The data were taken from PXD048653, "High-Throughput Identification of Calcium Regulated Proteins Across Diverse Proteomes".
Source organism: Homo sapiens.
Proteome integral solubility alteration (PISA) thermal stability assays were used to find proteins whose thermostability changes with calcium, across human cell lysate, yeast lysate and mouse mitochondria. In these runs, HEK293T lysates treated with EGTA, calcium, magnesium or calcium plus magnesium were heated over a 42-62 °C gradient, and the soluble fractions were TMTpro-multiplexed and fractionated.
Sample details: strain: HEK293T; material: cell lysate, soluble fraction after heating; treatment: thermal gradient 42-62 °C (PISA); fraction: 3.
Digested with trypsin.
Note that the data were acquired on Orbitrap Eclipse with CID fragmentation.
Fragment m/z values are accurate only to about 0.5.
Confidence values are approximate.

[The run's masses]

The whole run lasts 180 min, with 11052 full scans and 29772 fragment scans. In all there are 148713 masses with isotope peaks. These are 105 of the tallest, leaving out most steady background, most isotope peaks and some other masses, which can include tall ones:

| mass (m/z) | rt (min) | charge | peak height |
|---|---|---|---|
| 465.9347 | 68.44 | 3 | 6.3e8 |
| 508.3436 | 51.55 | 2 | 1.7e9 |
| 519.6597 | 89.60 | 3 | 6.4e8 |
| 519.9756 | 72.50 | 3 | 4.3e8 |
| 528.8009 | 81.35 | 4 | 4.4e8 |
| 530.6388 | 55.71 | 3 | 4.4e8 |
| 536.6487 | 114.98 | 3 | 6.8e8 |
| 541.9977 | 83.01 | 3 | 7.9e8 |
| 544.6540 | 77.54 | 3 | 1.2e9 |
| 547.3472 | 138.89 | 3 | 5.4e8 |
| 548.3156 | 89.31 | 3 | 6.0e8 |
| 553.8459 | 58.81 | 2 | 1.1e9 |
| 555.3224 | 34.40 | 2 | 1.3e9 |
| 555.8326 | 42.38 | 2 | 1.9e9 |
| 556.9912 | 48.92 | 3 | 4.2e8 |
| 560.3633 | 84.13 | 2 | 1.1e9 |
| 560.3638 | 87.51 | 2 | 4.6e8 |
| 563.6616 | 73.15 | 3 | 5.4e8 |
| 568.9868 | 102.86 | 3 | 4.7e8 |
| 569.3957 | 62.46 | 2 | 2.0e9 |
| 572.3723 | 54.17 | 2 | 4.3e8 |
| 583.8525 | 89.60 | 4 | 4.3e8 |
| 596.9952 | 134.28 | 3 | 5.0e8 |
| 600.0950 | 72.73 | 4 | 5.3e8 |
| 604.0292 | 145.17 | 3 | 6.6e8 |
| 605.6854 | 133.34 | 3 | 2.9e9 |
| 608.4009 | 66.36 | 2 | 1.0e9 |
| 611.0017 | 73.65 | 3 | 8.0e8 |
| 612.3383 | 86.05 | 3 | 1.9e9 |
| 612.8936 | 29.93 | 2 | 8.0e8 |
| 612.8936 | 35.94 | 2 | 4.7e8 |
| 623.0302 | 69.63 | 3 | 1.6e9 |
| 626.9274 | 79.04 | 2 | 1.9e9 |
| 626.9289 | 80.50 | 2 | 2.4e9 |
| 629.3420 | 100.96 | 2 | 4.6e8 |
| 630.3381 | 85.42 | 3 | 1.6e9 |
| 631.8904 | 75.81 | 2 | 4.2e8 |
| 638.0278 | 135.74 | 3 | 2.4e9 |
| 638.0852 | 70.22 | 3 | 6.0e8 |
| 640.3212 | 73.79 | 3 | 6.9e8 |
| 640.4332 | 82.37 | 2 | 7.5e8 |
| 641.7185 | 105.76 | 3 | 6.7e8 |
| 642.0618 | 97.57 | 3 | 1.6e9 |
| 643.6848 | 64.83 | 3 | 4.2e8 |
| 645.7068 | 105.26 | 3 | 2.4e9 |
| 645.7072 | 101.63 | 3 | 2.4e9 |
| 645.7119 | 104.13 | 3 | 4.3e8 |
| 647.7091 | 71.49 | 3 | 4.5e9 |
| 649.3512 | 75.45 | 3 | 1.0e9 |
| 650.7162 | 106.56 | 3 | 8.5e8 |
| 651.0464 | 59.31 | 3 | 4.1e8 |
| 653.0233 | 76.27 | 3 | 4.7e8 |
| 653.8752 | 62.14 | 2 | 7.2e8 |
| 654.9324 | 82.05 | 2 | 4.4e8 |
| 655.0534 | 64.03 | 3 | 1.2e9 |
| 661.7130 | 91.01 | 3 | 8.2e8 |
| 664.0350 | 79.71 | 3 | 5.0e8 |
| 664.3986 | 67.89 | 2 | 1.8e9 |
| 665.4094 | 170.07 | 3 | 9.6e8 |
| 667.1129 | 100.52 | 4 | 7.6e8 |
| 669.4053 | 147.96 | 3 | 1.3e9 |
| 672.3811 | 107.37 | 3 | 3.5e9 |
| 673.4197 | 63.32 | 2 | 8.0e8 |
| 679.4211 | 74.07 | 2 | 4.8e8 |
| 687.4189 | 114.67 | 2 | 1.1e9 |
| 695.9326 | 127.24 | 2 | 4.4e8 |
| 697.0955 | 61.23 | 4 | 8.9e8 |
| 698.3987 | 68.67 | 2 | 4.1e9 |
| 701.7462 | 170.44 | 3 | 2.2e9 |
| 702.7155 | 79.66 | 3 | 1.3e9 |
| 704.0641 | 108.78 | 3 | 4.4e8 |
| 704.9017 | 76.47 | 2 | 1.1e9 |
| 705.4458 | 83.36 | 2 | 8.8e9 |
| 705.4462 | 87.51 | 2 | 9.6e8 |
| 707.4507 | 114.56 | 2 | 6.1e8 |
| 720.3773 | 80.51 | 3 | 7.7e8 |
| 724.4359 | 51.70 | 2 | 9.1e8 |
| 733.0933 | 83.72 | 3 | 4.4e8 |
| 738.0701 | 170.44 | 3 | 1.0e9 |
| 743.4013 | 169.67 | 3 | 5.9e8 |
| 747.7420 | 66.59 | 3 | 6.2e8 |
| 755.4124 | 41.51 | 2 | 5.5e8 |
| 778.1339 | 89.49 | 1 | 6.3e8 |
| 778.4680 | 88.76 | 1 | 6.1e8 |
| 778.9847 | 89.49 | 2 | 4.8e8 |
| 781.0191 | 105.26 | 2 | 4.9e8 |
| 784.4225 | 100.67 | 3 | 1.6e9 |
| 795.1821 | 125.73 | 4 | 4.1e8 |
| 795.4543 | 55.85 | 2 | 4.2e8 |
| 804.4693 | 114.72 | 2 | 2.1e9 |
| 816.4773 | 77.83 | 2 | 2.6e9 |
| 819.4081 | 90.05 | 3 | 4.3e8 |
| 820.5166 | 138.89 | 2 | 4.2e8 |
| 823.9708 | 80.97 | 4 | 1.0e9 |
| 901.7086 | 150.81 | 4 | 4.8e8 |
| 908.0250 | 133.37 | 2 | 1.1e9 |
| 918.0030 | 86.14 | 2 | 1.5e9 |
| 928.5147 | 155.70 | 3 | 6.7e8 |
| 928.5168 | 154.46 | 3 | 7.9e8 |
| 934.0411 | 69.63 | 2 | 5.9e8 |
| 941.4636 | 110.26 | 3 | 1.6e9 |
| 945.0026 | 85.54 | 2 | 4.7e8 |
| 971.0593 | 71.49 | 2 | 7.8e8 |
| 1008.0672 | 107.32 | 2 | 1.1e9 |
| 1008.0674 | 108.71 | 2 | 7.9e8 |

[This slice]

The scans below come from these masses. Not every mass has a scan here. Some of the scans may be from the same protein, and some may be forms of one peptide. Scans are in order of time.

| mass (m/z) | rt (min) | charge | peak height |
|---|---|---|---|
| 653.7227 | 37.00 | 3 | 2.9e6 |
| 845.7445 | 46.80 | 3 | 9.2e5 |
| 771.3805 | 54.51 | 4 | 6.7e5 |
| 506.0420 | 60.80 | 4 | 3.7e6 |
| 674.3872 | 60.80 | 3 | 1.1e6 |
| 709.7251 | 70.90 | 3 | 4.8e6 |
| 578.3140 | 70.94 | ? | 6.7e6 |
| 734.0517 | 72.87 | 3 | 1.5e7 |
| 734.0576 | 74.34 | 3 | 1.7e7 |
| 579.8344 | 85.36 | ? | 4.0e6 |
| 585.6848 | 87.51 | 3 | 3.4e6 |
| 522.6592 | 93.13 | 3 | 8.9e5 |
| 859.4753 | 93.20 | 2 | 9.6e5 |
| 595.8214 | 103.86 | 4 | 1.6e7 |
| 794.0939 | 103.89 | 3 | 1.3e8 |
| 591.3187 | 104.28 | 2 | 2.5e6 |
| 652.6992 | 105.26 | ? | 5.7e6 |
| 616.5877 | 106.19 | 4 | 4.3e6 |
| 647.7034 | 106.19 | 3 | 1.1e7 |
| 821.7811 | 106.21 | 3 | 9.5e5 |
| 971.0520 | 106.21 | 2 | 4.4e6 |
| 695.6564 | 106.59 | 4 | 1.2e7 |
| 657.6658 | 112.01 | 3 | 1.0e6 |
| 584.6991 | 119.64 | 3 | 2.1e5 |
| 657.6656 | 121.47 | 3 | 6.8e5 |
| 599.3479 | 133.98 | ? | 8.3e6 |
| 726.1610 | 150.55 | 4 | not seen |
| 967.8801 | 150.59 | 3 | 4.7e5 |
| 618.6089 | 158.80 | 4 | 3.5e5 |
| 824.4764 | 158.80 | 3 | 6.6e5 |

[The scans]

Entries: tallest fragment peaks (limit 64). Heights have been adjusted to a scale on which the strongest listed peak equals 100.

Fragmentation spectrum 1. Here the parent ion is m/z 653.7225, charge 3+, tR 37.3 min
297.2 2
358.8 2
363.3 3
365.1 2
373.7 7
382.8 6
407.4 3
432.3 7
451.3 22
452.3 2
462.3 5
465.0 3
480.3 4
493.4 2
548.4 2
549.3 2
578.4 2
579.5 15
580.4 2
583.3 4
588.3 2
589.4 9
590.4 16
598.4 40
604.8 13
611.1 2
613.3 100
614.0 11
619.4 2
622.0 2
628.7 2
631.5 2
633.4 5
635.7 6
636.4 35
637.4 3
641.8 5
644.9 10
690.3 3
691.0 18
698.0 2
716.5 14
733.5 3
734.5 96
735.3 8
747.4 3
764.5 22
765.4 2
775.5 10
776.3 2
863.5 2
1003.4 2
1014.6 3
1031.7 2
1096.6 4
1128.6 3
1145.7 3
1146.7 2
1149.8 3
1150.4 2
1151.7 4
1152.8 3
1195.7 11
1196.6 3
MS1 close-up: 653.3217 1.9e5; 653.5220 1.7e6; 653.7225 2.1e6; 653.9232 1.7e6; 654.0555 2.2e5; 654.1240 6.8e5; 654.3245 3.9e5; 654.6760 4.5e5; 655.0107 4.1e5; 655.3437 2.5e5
First choice: [+304.2071]-VQTTPPPAVQGQK[+304.2071] [0.99]
Source protein: AP2-associated protein kinase 1 (AAK1, Q2M2I8)
What each peak is: y9^2+ (613.3); b4 (734.5); b9^2+ (598.4); y3 (636.4); y1 (451.3); y4 (764.5); b11^2+ (691.0); y2 (579.5); b4-H2O (716.5); b9 (1195.7); b9-H2O^2+ (589.4); b4 isotope (735.3); y5^2+ (432.3); y4^2+ (382.8); b3 (633.4); b8 (1096.6); b9 isotope (1196.6); y3 isotope (637.4); y8 (1128.6); y7-NH3 (1014.6); y3-NH3 (619.4); y5 (863.5); y7 (1031.7); y2 isotope (580.4); y1 isotope (452.3); y4 isotope (765.4)

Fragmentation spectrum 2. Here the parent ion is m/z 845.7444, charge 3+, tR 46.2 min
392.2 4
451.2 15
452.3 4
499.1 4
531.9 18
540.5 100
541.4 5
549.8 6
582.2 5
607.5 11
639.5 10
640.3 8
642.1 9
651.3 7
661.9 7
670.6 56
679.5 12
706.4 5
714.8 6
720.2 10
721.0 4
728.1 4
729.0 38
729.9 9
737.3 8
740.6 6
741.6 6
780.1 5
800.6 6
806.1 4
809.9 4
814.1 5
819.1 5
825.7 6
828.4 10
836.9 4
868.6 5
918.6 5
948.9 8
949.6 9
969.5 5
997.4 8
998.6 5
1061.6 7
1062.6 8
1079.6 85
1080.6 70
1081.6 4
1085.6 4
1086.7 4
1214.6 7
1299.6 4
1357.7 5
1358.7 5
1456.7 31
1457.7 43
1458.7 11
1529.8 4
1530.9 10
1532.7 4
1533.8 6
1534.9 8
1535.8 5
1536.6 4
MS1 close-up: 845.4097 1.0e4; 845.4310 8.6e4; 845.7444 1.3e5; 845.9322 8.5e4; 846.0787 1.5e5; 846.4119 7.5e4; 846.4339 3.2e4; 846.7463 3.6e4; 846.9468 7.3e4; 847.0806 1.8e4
First choice: [+304.2071]-SESEMETDSGVPQNTGMK[+304.2071] [0.99]
Source protein: La-related protein 7 (LARP7, Q4G0J3)
What each peak is: y7^2+ (540.5); y7 (1079.6); y7 isotope (1080.6); b10-H2O^2+ (670.6); b11^2+ (729.0); b11 (1456.7); y1 (451.2); b10^2+ (679.5); b8^2+ (607.5); y3 (639.5); b9-H2O^2+ (642.1); y7-NH3 (1062.6); b15^2+ (948.9); b6 (997.4); b4 (737.3); y10^2+ (661.9); y7-H2O (1061.6); y4 (740.6); b10 (1357.7); b10 isotope (1358.7); b1 (392.2); y1 isotope (452.3)

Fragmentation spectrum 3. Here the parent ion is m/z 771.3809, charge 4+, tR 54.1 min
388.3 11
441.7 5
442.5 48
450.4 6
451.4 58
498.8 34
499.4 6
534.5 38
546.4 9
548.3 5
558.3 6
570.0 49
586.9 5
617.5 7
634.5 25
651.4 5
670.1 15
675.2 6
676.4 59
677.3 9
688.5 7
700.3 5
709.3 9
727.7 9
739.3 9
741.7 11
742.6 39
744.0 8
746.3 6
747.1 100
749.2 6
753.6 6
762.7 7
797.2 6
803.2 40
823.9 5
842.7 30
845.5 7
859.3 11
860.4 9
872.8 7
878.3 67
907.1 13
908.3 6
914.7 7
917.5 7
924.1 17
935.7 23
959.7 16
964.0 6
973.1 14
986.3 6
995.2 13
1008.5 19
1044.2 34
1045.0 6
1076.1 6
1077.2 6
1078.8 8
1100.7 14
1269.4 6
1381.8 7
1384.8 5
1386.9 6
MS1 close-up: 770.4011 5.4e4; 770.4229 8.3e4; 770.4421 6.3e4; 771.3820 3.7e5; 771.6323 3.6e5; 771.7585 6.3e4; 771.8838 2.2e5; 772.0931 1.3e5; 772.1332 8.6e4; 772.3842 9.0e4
First choice: [+304.2071]-DQQPSGS[+79.9663]EGEDDDAEAALK[+304.2071]K[+304.2071] [0.70]; [+304.2071]-DQQPS[+79.9663]GSEGEDDDAEAALK[+304.2071]K[+304.2071] [0.25]
The doubt is over which residue is modified.
Source protein: THUMP domain-containing protein 1 (THUMPD1, Q9NXG2)
What each peak is, taking the likeliest candidate: parent-H3PO4^4+ (747.1); b3 (676.4); y1 (451.4); y5^2+ (570.0); y2^2+ (442.5); y17^3+ (803.2); y4^2+ (534.5); y3^2+ (498.8); b17^2+ (1044.2); y10^2+ (842.7); y6^2+ (634.5); y12^2+ (935.7); b16^2+ (1008.5); b15-H3PO4^2+ (924.1); b16-H3PO4^2+ (959.7); y7^2+ (670.1); b18^2+ (1100.7); b15^2+ (973.1); y11^2+ (907.1); b17-H3PO4^2+ (995.2); b14-H3PO4^2+ (859.3); y15^3+ (741.7); b11-H3PO4^2+ or y15-H3PO4^3+ (709.3); b3 isotope (677.3); y8^2+ (727.7); b6 (917.5); b13^2+ (872.8); b14^2+ (908.3); b7-H3PO4 (986.3); b15-H2O^2+ (964.0); b2 (548.3); b13-H3PO4^2+ (823.9); b10^2+ (700.3); b10-H3PO4^2+ (651.4)

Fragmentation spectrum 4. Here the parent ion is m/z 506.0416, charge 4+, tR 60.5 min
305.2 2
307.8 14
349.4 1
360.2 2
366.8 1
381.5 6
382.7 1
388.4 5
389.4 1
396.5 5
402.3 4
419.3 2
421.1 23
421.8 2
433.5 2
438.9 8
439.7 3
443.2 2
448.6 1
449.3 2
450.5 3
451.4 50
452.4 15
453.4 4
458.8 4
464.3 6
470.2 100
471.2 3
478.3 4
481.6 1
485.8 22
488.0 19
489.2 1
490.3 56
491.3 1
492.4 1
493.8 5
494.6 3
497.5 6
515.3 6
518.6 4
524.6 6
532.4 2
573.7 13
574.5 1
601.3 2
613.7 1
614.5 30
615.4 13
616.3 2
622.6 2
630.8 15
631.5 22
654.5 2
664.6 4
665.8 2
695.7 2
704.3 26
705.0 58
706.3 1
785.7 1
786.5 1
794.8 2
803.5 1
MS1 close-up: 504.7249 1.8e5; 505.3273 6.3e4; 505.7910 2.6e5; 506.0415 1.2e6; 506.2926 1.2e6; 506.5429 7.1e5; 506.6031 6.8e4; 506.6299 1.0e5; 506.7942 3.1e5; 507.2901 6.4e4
First choice: [+304.2071]-LVHHILQDM[+15.9949]YK[+304.2071] [0.95]
Source protein: THUMP domain-containing protein 1 (THUMPD1, Q9NXG2)
What each peak is: b9^3+ (470.2); y1 (451.4); y2 (614.5); b9^2+ (704.3); b8^3+ (421.1); y1 isotope (452.4); b8^2+ (630.8); y2^2+ (307.8); b7^2+ (573.7); y2 isotope (615.4); y4^2+ (438.9); b3 (654.5)

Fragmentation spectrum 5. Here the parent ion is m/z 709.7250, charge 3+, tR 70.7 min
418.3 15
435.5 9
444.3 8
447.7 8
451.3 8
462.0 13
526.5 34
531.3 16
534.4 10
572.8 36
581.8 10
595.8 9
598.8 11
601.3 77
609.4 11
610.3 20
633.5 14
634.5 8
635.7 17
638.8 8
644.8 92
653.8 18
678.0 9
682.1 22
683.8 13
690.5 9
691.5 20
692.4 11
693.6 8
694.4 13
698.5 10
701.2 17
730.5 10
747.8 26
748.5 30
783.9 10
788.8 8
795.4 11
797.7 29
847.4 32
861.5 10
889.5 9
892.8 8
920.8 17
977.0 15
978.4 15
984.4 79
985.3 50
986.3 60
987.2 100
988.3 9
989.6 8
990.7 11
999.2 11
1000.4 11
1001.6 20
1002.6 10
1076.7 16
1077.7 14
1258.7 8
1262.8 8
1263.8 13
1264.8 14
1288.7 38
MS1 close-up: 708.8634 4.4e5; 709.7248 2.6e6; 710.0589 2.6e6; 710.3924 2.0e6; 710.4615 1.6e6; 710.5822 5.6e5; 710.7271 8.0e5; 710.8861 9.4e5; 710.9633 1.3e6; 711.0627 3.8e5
First choice: [+304.2071]-RFQSVESGANNVVFIR [0.99]
Source protein: THUMP domain-containing protein 1 (THUMPD1, Q9NXG2)
What each peak is: b6^2+ (526.5); b13^2+ (847.4); b12^2+ (797.7); b10-H2O^2+ (682.1); b14^2+ (920.8); y10 (1076.7); b15^2+ (977.0); y3-NH3 (418.3); y5 (633.5); b5^2+ (462.0); b8^2+ (598.8); y4 (534.4); y7 (861.5); y6-NH3 (730.5)

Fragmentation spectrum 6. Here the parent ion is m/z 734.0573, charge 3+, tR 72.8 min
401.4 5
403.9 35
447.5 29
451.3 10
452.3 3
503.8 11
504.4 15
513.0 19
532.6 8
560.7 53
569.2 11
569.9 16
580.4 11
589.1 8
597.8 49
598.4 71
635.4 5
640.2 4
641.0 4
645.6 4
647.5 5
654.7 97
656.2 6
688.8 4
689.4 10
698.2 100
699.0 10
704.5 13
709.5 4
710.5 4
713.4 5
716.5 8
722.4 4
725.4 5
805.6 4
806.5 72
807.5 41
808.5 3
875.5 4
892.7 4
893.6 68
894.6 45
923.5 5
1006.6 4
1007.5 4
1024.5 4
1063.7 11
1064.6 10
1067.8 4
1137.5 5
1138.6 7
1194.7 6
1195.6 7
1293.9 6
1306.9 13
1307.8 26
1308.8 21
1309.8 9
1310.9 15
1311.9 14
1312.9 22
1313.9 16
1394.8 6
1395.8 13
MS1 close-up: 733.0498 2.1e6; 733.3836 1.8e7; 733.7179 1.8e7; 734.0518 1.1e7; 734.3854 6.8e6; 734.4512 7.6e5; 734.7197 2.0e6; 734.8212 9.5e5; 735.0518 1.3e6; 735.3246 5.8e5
First choice: [+304.2071]-AC[+57.0215]VC[+57.0215]QTLGISPEEK[+304.2071] [0.99]
Source protein: Structural maintenance of chromosomes flexible hinge domain-containing protein 1 (SMCHD1, A6NHR9)
What each peak is: b10^2+ (698.2); b9^2+ (654.7); y4 (806.5); y5 (893.6); b7-H2O^2+ (560.7); b8^2+ (597.8); y5 isotope (894.6); y4 isotope (807.5); y4^2+ (403.9); y5^2+ (447.5); b9 (1307.8); b9 isotope (1308.8); b6^2+ (513.0); y2 (580.4); y7 (1063.7); y6^2+ or b6-H2O^2+ (503.8); b7^2+ (569.2); y1 (451.3); y8^2+ or b8-H2O^2+ (589.1); y7^2+ (532.6); b10 (1394.8); b8 (1194.7); b7 (1137.5); b5 (923.5); b3 (635.4); y3 (709.5); b6-NH3 (1007.5); b6 (1024.5); y1 isotope (452.3)

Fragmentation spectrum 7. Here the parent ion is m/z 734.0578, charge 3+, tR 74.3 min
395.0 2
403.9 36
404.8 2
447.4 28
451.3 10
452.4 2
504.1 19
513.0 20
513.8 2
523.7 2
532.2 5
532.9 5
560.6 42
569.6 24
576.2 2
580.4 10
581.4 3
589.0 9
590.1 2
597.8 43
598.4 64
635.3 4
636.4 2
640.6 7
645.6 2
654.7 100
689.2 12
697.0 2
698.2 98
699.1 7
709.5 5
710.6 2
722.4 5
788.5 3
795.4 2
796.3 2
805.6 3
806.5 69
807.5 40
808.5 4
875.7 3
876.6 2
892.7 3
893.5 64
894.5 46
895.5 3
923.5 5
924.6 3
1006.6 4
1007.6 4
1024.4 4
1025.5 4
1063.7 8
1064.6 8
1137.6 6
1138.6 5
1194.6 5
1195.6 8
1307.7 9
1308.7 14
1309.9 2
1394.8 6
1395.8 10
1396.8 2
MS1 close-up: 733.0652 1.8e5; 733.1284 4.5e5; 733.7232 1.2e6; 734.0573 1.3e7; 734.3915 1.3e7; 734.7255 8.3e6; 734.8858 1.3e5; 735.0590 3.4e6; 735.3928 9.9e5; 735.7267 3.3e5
Same precursor as scan 6, but 2 min later. Recurring here: scan 6's y2, y3, y4, y4^2+, y5, y5^2+, y7 and y7^2+.
First choice: [+304.2071]-AC[+57.0215]VC[+57.0215]QTLGISPEEK[+304.2071] [0.99]
Source protein: Structural maintenance of chromosomes flexible hinge domain-containing protein 1 (SMCHD1, A6NHR9)
What each peak is: b9^2+ (654.7); b10^2+ (698.2); y4 (806.5); y5 (893.5); y5 isotope (894.5); b8^2+ (597.8); b7-H2O^2+ (560.6); y4 isotope (807.5); y4^2+ (403.9); y5^2+ (447.4); b7^2+ (569.6); b6^2+ (513.0); y6^2+ (504.1); b10-H2O^2+ (689.2); y1 (451.3); y2 (580.4); b9 (1307.7); y8^2+ or b8-H2O^2+ (589.0); y7 (1063.7); b10 (1394.8); b7 (1137.6); b8 (1194.6); b5 (923.5); y3 (709.5); y7^2+ (532.2); b3 (635.3); b6-NH3 (1007.6); b6 (1024.4); y6 (1006.6); y2 isotope (581.4); b5 isotope (924.6); y4-H2O (788.5); y3 isotope (710.6); b4 (795.4); y1 isotope (452.4); b3 isotope (636.4)

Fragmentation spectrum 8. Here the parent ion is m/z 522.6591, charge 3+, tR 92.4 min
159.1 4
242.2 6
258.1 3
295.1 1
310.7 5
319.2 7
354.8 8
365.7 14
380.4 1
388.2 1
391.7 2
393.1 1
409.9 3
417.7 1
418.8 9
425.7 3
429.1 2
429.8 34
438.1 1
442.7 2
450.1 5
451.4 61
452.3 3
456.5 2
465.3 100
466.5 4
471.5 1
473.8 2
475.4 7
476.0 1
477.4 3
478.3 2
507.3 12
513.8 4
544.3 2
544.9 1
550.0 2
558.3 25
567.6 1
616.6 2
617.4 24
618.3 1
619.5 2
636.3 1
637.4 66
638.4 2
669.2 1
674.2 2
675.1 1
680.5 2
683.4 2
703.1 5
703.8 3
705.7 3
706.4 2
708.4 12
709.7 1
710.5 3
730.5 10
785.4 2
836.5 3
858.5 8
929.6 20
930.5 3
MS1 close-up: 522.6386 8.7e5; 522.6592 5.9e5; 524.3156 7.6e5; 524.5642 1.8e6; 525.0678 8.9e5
First choice: [+304.2071]-QAILQAWK[+304.2071] [0.99]
Source protein: Mediator of RNA polymerase II transcription subunit 24 (MED24, O75448)
What each peak is: b6^2+ (465.3); y2 (637.4); y1 (451.4); b5^2+ (429.8); b7^2+ (558.3); b3 (617.4); b6 (929.6); b4^2+ (365.7); y3 (708.4); b4 (730.5); y4^2+ (418.8); b5 (858.5); y3^2+ (354.8); y5^2+ (475.4); y2^2+ (319.2); imm W (159.1); y4 (836.5); y1 isotope (452.3); b6 isotope (930.5); y2 isotope (638.4); b3 isotope (618.3)

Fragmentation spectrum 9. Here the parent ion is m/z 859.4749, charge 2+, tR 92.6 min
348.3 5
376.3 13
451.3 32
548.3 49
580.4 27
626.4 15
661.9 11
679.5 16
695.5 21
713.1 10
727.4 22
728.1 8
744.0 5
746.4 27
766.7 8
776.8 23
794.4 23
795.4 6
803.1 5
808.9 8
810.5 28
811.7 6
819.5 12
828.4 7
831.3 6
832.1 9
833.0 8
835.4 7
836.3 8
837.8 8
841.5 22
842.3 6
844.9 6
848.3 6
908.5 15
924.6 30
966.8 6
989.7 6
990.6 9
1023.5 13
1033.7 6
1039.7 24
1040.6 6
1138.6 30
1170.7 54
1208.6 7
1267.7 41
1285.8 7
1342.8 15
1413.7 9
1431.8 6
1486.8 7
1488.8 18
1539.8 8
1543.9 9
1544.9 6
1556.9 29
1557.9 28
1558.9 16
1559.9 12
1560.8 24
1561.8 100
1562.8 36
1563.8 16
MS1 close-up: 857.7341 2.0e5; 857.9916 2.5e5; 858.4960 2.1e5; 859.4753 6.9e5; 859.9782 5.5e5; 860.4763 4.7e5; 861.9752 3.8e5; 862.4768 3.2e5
First choice: [+304.2071]-AGDFVNMVEK[+304.2071] [0.99]
Source protein: 60 kDa heat shock protein, mitochondrial (HSPD1, P10809)
What each peak is: y7 (1170.7); b3 (548.3); b9 (1267.7); y1 (451.3); y5 (924.6); b8 (1138.6); y4 (810.5); y2 (580.4); b7 (1039.7); b5 (794.4); b4 (695.5); y3 (679.5); b6 (908.5); y9 (1342.8); y6 (1023.5); b1 (376.3); y8 (1285.8); b5 isotope (795.4); b7 isotope (1040.6); a1 (348.3)

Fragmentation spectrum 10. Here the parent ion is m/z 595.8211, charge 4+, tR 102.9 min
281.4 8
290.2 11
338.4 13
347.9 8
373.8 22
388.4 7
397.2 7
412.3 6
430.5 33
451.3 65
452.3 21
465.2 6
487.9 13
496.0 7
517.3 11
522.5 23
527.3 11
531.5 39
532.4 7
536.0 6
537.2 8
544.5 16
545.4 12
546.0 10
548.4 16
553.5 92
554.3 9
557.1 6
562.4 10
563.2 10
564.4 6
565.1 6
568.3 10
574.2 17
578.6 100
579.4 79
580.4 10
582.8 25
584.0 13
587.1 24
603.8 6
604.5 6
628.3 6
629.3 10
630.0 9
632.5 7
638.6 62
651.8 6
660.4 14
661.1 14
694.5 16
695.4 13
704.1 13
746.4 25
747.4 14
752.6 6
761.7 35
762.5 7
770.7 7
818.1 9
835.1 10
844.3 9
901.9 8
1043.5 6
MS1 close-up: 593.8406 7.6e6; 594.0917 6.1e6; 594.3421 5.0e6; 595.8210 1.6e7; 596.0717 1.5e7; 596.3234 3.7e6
First choice: [+304.2071]-C[+57.0215]IPALDSLTPANEDQK[+304.2071] [0.99]
Source protein: 60 kDa heat shock protein, mitochondrial (HSPD1, P10809)
What each peak is: y7^2+ (553.5); y2 (579.4); y1 (451.3); b9^2+ (638.6); b7^2+ (531.5); y11^2+ (761.7); b5^2+ (430.5); b4 (746.4); y1 isotope (452.3); y3 (694.5); b4 isotope (747.4); y9^2+ (660.4); y10^2+ (704.1); b13-H2O^2+ (835.1); y2 isotope (580.4); y2-NH3 (562.4); b13^2+ (844.3); y12^2+ (818.1); y3^2+ (347.9); y4^2+ (412.3); b1 (465.2); y11-H2O^2+ (752.6); y8^2+ (603.8); b7-H2O (1043.5)

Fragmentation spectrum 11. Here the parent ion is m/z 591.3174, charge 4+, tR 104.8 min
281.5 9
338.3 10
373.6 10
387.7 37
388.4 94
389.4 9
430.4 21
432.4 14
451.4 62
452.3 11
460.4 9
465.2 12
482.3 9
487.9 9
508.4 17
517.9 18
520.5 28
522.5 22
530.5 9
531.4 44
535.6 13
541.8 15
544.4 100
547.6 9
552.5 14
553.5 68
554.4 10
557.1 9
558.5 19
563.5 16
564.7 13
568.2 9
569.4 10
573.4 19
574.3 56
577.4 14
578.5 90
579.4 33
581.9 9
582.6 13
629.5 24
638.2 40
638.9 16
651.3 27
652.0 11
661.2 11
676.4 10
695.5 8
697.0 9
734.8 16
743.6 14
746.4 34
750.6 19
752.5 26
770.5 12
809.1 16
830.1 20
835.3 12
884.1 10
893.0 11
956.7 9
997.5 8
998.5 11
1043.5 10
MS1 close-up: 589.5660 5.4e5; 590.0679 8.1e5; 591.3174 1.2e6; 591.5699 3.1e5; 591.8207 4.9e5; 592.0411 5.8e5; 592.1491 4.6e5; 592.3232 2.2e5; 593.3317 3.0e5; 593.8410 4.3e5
First choice: [+304.2071]-C[+57.0215]IPALDSLT[-18.0106]PANEDQK[+304.2071] [0.35]; [+304.2071]-C[+57.0215]IPALDS[-18.0106]LTPANEDQK[+304.2071] [0.20]; [+304.2071]-C[+57.0215]IPALDSLTPANED[-18.0106]QK[+304.2071] [0.10]; [+304.2071]-C[+57.0215]IPALDSLTPANE[-18.0106]DQK[+304.2071] [0.10]
The doubt is over which residue is modified.
Source protein: 60 kDa heat shock protein, mitochondrial (HSPD1, P10809), if the peptide is right
What each peak is, taking the likeliest candidate: b2 (578.5); y7^2+ (553.5); y1 (451.4); b7^2+ (531.4); b4 (746.4); y11^2+ (752.5); b9^2+ (629.5); y12^2+ (809.1); b1 (465.2); b13^2+ (835.3); b12^2+ (770.5); y1 isotope (452.3); b7-H2O (1043.5); b15^2+ (956.7)

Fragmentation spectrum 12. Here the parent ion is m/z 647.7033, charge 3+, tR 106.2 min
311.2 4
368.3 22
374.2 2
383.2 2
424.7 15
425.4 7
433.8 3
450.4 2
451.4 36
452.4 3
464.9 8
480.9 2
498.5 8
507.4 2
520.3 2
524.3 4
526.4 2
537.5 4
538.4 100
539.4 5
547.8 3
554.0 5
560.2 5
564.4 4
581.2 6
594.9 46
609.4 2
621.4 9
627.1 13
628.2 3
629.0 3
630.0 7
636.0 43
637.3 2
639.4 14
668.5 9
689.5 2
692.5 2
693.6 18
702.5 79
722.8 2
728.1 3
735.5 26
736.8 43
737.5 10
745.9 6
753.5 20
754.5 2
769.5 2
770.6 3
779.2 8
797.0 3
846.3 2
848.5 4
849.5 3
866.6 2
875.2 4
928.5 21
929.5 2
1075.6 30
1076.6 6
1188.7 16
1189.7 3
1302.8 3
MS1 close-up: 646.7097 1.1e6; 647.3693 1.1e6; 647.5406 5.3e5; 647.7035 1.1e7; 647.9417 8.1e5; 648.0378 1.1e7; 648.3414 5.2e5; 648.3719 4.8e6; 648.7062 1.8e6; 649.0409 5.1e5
First choice: [+304.2071]-YISPYFINTSK[+304.2071] [0.99]
Source protein: 60 kDa heat shock protein, mitochondrial (HSPD1, P10809)
What each peak is: y2 (538.4); b9^2+ (702.5); b7^2+ (594.9); y1 (451.4); b6 (1075.6); y4-H2O (735.5); b5 (928.5); y4 (753.5); b9-H2O^2+ (693.6); b7 (1188.7); y5-H2O^2+ (424.7); y3 (639.4); y10^2+ or a4 (737.5); y3-H2O (621.4); b3 (668.5); b5^2+ (464.9); b10^2+ (745.9); b6 isotope (1076.6); y2 isotope (539.4); y5-H2O (848.5); b8 (1302.8); y1 isotope (452.4); b7 isotope (1189.7); y5^2+ (433.8); y6^2+ (507.4); b5 isotope (929.5); y4 isotope (754.5); y5 (866.6)

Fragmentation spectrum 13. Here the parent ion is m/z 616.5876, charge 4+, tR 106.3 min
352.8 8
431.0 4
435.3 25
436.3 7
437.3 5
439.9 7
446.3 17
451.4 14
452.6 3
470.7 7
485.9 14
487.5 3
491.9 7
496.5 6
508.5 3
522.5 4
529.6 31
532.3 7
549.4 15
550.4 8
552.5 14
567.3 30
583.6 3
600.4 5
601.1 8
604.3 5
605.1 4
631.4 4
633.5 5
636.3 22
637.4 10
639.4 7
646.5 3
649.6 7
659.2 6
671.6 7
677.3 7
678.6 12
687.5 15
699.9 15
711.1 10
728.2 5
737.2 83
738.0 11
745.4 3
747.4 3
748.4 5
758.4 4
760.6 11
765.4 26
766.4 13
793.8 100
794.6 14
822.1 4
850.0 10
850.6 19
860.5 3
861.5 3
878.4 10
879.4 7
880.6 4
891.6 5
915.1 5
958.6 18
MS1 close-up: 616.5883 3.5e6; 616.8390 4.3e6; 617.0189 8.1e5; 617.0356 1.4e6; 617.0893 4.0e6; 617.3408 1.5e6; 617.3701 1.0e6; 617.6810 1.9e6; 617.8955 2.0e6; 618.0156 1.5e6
First choice: RK[+304.2071]DPELWGSVLLESNPYR [0.99]
Source protein: Clathrin heavy chain 1 (CLTC, Q00610)
What each peak is: b11^2+ (793.8); b10^2+ (737.2); b11^3+ (529.6); b12^3+ (567.3); y6 (765.4); y3 (435.3); y5 (636.3); y4 (549.4); b9^2+ or b3-NH3 (687.5); y6 isotope (766.4); b9-H2O^2+ (678.6); y12^2+ (711.1); y7 (878.4); b12^2+ (850.0); y5 isotope (637.4); b3^2+ (352.8); y3 isotope (436.3); y4-NH3 (532.3); y7 isotope (879.4); y6-NH3 (748.4); y6-H2O (747.4)

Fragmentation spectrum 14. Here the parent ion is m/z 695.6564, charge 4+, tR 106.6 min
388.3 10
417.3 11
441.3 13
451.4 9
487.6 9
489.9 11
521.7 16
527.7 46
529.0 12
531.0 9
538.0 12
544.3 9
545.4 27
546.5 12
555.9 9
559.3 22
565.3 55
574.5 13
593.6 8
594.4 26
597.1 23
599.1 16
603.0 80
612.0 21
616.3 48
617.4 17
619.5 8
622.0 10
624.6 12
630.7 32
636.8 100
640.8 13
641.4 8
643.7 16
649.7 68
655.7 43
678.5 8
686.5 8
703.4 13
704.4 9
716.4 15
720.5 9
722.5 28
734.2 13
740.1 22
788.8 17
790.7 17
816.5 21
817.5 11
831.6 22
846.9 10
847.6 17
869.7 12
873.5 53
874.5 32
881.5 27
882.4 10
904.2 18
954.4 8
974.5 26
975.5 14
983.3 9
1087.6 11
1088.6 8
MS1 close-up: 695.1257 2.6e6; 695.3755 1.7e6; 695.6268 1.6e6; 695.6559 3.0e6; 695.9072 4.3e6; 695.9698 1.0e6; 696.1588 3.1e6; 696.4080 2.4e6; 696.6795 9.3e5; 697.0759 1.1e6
First choice: TDAK[+304.2071]QK[+304.2071]WLLLTGISAQQNR [0.99]
Source protein: Clathrin heavy chain 1 (CLTC, Q00610)
What each peak is: b11^3+ (636.8); b10^3+ (603.0); b9^3+ (565.3); y8 (873.5); y5 (616.3); b12^3+ (655.7); y8 isotope (874.5); y4 (545.4); y9 (974.5); y7 (816.5); b8^2+ (790.7); y5 isotope (617.4); y9 isotope (975.5); y6 (703.4); y4 isotope (546.5); y3 (417.3); y7 isotope (817.5); y10 (1087.6); b4 (720.5); y10^2+ (544.3); b11^2+ (954.4); y10 isotope (1088.6)

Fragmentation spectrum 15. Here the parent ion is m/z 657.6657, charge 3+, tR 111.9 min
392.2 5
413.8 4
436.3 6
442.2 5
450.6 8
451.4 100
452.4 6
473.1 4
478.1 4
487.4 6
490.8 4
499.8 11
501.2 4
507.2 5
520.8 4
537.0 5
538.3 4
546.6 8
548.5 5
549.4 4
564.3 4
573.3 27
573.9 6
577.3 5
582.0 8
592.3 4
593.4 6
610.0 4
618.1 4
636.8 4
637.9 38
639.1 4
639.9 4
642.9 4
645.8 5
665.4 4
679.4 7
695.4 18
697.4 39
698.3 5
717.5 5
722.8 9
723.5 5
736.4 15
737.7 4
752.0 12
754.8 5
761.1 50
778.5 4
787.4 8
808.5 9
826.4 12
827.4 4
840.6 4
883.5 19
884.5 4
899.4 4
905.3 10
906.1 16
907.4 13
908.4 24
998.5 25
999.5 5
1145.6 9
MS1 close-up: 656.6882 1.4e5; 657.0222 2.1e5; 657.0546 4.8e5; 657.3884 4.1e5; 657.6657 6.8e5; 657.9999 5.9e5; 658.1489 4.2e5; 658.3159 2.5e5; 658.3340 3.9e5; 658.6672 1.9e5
First choice: [+304.2071]-MAGTAFDFEN[+0.9840]MK[+304.2071] [0.99]
Source protein: Rab GDP dissociation inhibitor alpha (GDI1, P31150)
What each peak is: y1 (451.4); b11^2+ (761.1); y3 (697.4); b9^2+ (637.9); b8^2+ (573.3); b7 (998.5); b6 (883.5); b10^2+ or y9-H2O^2+ (695.4); b5 (736.4); b11-H2O^2+ (752.0); y4 (826.4); b7^2+ (499.8); b8 (1145.6); y4-H2O (808.5); y3-H2O (679.4); y1 isotope (452.4); b1 (436.3); b6^2+ (442.2); b7 isotope (999.5); y3 isotope (698.3); b2 (507.2); b4 (665.4); b6 isotope (884.5); y4 isotope (827.4)

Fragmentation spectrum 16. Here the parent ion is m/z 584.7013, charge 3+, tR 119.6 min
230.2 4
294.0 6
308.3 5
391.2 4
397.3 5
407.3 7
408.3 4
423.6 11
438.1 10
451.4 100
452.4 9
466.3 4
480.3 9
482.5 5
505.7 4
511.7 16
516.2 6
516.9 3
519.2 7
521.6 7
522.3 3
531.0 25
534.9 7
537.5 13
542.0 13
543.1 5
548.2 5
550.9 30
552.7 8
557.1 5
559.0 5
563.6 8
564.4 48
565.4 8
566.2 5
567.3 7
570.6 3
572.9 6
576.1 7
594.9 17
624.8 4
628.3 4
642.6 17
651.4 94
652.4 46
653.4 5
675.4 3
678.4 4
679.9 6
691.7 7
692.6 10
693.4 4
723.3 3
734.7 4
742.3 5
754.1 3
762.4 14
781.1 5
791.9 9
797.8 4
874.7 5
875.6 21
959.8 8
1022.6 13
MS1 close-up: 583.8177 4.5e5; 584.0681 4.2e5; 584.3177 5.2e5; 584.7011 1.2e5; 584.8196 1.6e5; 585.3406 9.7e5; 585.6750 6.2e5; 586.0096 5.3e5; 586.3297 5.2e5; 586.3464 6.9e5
First choice: [+304.2071]-TVFPPLTQIK[+304.2071] [0.99]
Source protein: Methylcytosine dioxygenase TET1 (TET1, Q8NFU7)
What each peak is: y1 (451.4); b9^2+ (651.4); y2 (564.4); y7^2+ (550.9); b7^2+ (531.0); b8^2+ (594.9); b9-H2O^2+ (642.6); y7-H2O^2+ (542.0); b5^2+ (423.6); y3 (692.6); y1 isotope (452.4); b6^2+ (480.3); b6 (959.8); y2 isotope (565.4); y3 isotope (693.4)

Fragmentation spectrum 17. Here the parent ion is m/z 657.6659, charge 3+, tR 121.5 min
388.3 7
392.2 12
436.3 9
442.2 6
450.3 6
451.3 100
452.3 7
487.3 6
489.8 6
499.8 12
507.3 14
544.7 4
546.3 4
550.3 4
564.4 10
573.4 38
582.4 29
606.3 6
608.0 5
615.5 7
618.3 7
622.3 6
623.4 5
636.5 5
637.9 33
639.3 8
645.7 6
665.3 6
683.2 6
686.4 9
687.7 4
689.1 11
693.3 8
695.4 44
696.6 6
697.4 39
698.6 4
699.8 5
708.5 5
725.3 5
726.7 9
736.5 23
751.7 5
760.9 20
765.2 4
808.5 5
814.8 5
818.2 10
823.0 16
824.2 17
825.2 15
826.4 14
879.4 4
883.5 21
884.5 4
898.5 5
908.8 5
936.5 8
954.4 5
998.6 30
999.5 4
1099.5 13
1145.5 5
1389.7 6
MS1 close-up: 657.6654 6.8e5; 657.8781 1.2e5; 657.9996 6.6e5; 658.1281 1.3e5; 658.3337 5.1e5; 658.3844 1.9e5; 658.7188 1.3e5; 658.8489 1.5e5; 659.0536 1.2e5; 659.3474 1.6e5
Same precursor as scan 15, but 10 min later. Recurring here: scan 15's b7, b7^2+, b8, b8^2+, b9^2+, b11^2+, y1 and y3.
First choice: [+304.2071]-MAGTAFDFEN[+0.9840]MK[+304.2071] [0.99]
Source protein: Rab GDP dissociation inhibitor alpha (GDI1, P31150)
What each peak is: y1 (451.3); b10^2+ (695.4); y3 (697.4); b8^2+ (573.4); b9^2+ (637.9); b7 (998.6); y2 (582.4); b5 (736.5); b6 (883.5); b11^2+ (760.9); b2 (507.3); b7^2+ (499.8); b10-H2O^2+ (686.4); b1 (436.3); y7^2+ (618.3); y1 isotope (452.3); b10 (1389.7); b6^2+ (442.2); b4 (665.3); y5^2+ (487.3); b8 (1145.5); y4-H2O (808.5); y3 isotope (698.6); b3-H2O (546.3); b7 isotope (999.5); b6 isotope (884.5)

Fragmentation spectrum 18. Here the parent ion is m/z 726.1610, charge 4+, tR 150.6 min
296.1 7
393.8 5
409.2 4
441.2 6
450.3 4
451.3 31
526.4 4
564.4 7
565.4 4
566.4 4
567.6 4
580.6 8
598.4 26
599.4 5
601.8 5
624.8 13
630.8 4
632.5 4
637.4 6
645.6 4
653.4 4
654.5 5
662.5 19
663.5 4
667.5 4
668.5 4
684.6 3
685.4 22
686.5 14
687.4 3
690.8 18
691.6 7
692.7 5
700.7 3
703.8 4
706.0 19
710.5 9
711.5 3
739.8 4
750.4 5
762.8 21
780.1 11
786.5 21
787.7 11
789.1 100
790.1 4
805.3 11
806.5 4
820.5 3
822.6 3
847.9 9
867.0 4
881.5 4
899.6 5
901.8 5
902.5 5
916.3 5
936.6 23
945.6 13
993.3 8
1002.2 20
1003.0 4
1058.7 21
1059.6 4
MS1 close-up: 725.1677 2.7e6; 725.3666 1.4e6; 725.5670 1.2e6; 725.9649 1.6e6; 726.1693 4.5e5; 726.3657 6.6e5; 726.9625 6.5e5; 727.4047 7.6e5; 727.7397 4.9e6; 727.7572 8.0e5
First choice: [+304.2071]-K[+304.2071]YGEFFPVPESILTSM[+15.9949]K[+304.2071] [0.99]
Source protein: Tryptophan--tRNA ligase, mitochondrial (WARS2, Q9UGM6)
What each peak is: b8^2+ (789.1); y1 (451.3); y2 (598.4); b11-H2O^2+ (936.6); y3 (685.4); b13^2+ or a4 (1058.7); y4 (786.5); b12^2+ (1002.2); b6^2+ (690.8); b11^2+ (945.6); b8-H2O^2+ (780.1); b12-H2O^2+ or y15-NH3^2+ (993.3); y2 isotope (599.4); y5-H2O (881.5); y3-H2O (667.5)

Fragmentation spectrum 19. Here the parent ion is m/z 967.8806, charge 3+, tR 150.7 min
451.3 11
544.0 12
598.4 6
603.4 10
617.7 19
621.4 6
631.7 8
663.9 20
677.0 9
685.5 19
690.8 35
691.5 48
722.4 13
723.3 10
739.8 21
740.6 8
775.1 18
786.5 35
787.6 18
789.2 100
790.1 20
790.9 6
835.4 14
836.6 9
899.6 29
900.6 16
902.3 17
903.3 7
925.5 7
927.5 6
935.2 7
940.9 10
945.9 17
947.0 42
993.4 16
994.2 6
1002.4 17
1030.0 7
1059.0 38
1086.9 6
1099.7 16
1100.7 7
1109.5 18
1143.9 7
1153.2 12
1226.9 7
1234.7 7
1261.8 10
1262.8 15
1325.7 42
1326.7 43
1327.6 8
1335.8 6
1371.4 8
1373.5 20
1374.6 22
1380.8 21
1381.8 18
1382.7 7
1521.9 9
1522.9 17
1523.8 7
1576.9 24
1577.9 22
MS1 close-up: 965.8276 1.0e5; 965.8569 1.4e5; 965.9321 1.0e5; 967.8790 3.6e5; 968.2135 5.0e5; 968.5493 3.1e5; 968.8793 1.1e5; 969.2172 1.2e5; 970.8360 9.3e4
Same neutral mass as scan 18, in a different charge state and at about the same time. Recurring here: that scan's b6^2+, b8^2+, b11^2+, b12^2+, y1, y2, y3 and y4.
First choice: [+304.2071]-K[+304.2071]YGEFFPVPESILTSM[+15.9949]K[+304.2071] [0.99]
Source protein: Tryptophan--tRNA ligase, mitochondrial (WARS2, Q9UGM6)
What each peak is: b8^2+ (789.2); y9 isotope (1326.7); y9 (1325.7); b13^2+ (1059.0); y4 (786.5); b6^2+ (690.8); y5 (899.6); b8 (1576.9); b8 isotope (1577.9); b6 (1380.8); b5^2+ (617.7); y3 (685.5); y4 isotope (787.6); b6 isotope (1381.8); b14^2+ (1109.5); b12^2+ (1002.4); b10^2+ (902.3); b11^2+ (945.9); y7 (1099.7); y12^2+ (835.4); b4^2+ (544.0); y1 (451.3); y11 (1521.9); y7 isotope (1100.7); y2 (598.4); b4 (1086.9)

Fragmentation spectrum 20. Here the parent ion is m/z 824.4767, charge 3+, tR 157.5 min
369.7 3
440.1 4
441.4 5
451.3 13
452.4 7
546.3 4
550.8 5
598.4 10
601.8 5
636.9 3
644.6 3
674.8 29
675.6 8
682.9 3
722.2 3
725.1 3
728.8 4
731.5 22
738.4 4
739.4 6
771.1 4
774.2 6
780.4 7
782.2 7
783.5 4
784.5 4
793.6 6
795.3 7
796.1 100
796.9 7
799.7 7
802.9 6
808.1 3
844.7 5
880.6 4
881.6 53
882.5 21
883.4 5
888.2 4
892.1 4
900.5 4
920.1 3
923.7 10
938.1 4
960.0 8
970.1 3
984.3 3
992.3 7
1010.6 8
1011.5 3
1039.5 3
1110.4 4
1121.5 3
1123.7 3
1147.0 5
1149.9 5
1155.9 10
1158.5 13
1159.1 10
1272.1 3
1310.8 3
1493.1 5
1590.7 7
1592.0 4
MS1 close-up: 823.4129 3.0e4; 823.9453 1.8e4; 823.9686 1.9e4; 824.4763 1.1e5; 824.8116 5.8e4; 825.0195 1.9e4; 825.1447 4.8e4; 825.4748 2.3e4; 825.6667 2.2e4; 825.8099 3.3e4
First choice: [+304.2071]-K[+304.2071]YAETFLEPWFK[+304.2071] [0.99]
Source protein: THUMP domain-containing protein 1 (THUMPD1, Q9NXG2)
What each peak is: b8^2+ (796.1); y4 (881.6); b6^2+ (674.8); b7^2+ (731.5); y4 isotope (882.5); y1 (451.3); y2 (598.4); y5 (1010.6); b9^2+ (844.7); y3 (784.5); b2 (900.5); y6 (1123.7); y5 isotope (1011.5)

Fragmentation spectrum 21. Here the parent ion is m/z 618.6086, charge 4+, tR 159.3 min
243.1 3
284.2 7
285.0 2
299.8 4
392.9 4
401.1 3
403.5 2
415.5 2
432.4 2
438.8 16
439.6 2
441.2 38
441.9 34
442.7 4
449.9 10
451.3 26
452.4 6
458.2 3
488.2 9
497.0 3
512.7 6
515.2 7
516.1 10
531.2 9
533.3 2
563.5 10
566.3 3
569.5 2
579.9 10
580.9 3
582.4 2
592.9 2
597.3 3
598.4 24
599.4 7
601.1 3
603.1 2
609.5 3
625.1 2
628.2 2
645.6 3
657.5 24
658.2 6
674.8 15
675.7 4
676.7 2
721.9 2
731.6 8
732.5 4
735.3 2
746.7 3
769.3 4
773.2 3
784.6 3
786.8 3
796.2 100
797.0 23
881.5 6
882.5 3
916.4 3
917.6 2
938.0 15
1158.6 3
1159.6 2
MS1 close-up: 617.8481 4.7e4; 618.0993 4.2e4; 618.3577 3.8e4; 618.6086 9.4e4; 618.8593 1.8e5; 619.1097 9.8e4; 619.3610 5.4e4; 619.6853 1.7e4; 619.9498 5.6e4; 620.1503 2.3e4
Same neutral mass as scan 20, in a different charge state, but 2 min later. The peaks in common include scan 20's b6^2+, b7^2+, b8^2+, y1, y2, y3 and y4.
First choice: [+304.2071]-K[+304.2071]YAETFLEPWFK[+304.2071] [0.99]
Source protein: THUMP domain-containing protein 1 (THUMPD1, Q9NXG2)
What each peak is: b8^2+ (796.2); y4^2+ (441.2); y1 (451.3); y2 (598.4); b10^2+ (938.0); b6^2+ (674.8); b7^2+ (731.6); y2 isotope (599.4); y1 isotope (452.4); y4 (881.5); y3^2+ (392.9); y2^2+ (299.8); y3 (784.6)

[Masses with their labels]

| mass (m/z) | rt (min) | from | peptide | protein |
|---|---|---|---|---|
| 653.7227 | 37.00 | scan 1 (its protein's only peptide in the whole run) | [+304.2071]-VQTTPPPAVQGQK[+304.2071] | AAK1 (rests on one peptide) |
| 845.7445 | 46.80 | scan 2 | [+304.2071]-SESEMETDSGVPQNTGMK[+304.2071] | LARP7 |
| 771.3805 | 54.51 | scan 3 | [+304.2071]-DQQPSGS[+79.9663]EGEDDDAEAALK[+304.2071]K[+304.2071] (site uncertain) | THUMPD1 |
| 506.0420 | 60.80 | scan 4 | [+304.2071]-LVHHILQDM[+15.9949]YK[+304.2071] | THUMPD1 |
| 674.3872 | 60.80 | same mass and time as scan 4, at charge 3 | [+304.2071]-LVHHILQDM[+15.9949]YK[+304.2071] | THUMPD1 |
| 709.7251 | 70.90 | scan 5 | [+304.2071]-RFQSVESGANNVVFIR | THUMPD1 |
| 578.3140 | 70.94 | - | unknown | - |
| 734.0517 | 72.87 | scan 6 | [+304.2071]-AC[+57.0215]VC[+57.0215]QTLGISPEEK[+304.2071] | SMCHD1 |
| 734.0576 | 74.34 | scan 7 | [+304.2071]-AC[+57.0215]VC[+57.0215]QTLGISPEEK[+304.2071] | SMCHD1 |
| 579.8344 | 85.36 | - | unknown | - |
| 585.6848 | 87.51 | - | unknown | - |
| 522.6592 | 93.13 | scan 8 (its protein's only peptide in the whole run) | [+304.2071]-QAILQAWK[+304.2071] | MED24 (rests on one peptide) |
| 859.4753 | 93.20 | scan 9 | [+304.2071]-AGDFVNMVEK[+304.2071] | HSPD1 |
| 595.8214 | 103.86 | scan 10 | [+304.2071]-C[+57.0215]IPALDSLTPANEDQK[+304.2071] | HSPD1 |
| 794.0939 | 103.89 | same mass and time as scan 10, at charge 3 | [+304.2071]-C[+57.0215]IPALDSLTPANEDQK[+304.2071] | HSPD1 |
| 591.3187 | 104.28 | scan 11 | [+304.2071]-C[+57.0215]IPALDSLT[-18.0106]PANEDQK[+304.2071] (only a guess) | HSPD1, if the peptide is right |
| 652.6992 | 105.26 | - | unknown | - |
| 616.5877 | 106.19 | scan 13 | RK[+304.2071]DPELWGSVLLESNPYR | CLTC |
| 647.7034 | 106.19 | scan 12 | [+304.2071]-YISPYFINTSK[+304.2071] | HSPD1 |
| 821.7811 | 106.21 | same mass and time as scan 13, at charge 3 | RK[+304.2071]DPELWGSVLLESNPYR | CLTC |
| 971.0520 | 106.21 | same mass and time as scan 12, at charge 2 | [+304.2071]-YISPYFINTSK[+304.2071] | HSPD1 |
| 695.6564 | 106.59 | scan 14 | TDAK[+304.2071]QK[+304.2071]WLLLTGISAQQNR | CLTC |
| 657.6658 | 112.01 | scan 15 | [+304.2071]-MAGTAFDFEN[+0.9840]MK[+304.2071] | GDI1 |
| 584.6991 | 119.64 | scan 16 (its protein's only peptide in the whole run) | [+304.2071]-TVFPPLTQIK[+304.2071] | TET1 (rests on one peptide) |
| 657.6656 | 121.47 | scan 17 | [+304.2071]-MAGTAFDFEN[+0.9840]MK[+304.2071] | GDI1 |
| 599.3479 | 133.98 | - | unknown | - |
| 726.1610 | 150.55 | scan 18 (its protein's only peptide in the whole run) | [+304.2071]-K[+304.2071]YGEFFPVPESILTSM[+15.9949]K[+304.2071] | WARS2 (rests on one peptide) |
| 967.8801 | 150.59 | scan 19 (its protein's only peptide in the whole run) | [+304.2071]-K[+304.2071]YGEFFPVPESILTSM[+15.9949]K[+304.2071] | WARS2 (rests on one peptide) |
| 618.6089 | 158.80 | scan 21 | [+304.2071]-K[+304.2071]YAETFLEPWFK[+304.2071] | THUMPD1 |
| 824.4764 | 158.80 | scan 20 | [+304.2071]-K[+304.2071]YAETFLEPWFK[+304.2071] | THUMPD1 |

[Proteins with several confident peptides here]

- Scans 3, 4, 5, 20 and 21: 4 peptides of THUMP domain-containing protein 1 (THUMPD1, Q9NXG2). These scans cover residues 82-101, 116-131, 140-150 and 178-189 of its 353 residues.
- Scans 9, 10 and 12: 3 peptides of 60 kDa heat shock protein, mitochondrial (HSPD1, P10809). These scans cover residues 223-233, 447-462 and 507-516 of its 573 residues. Scan 11 may belong here too.
- Scans 13 and 14: 2 peptides of Clathrin heavy chain 1 (CLTC, Q00610). These scans cover residues 158-176 and 950-967 of its 1675 residues.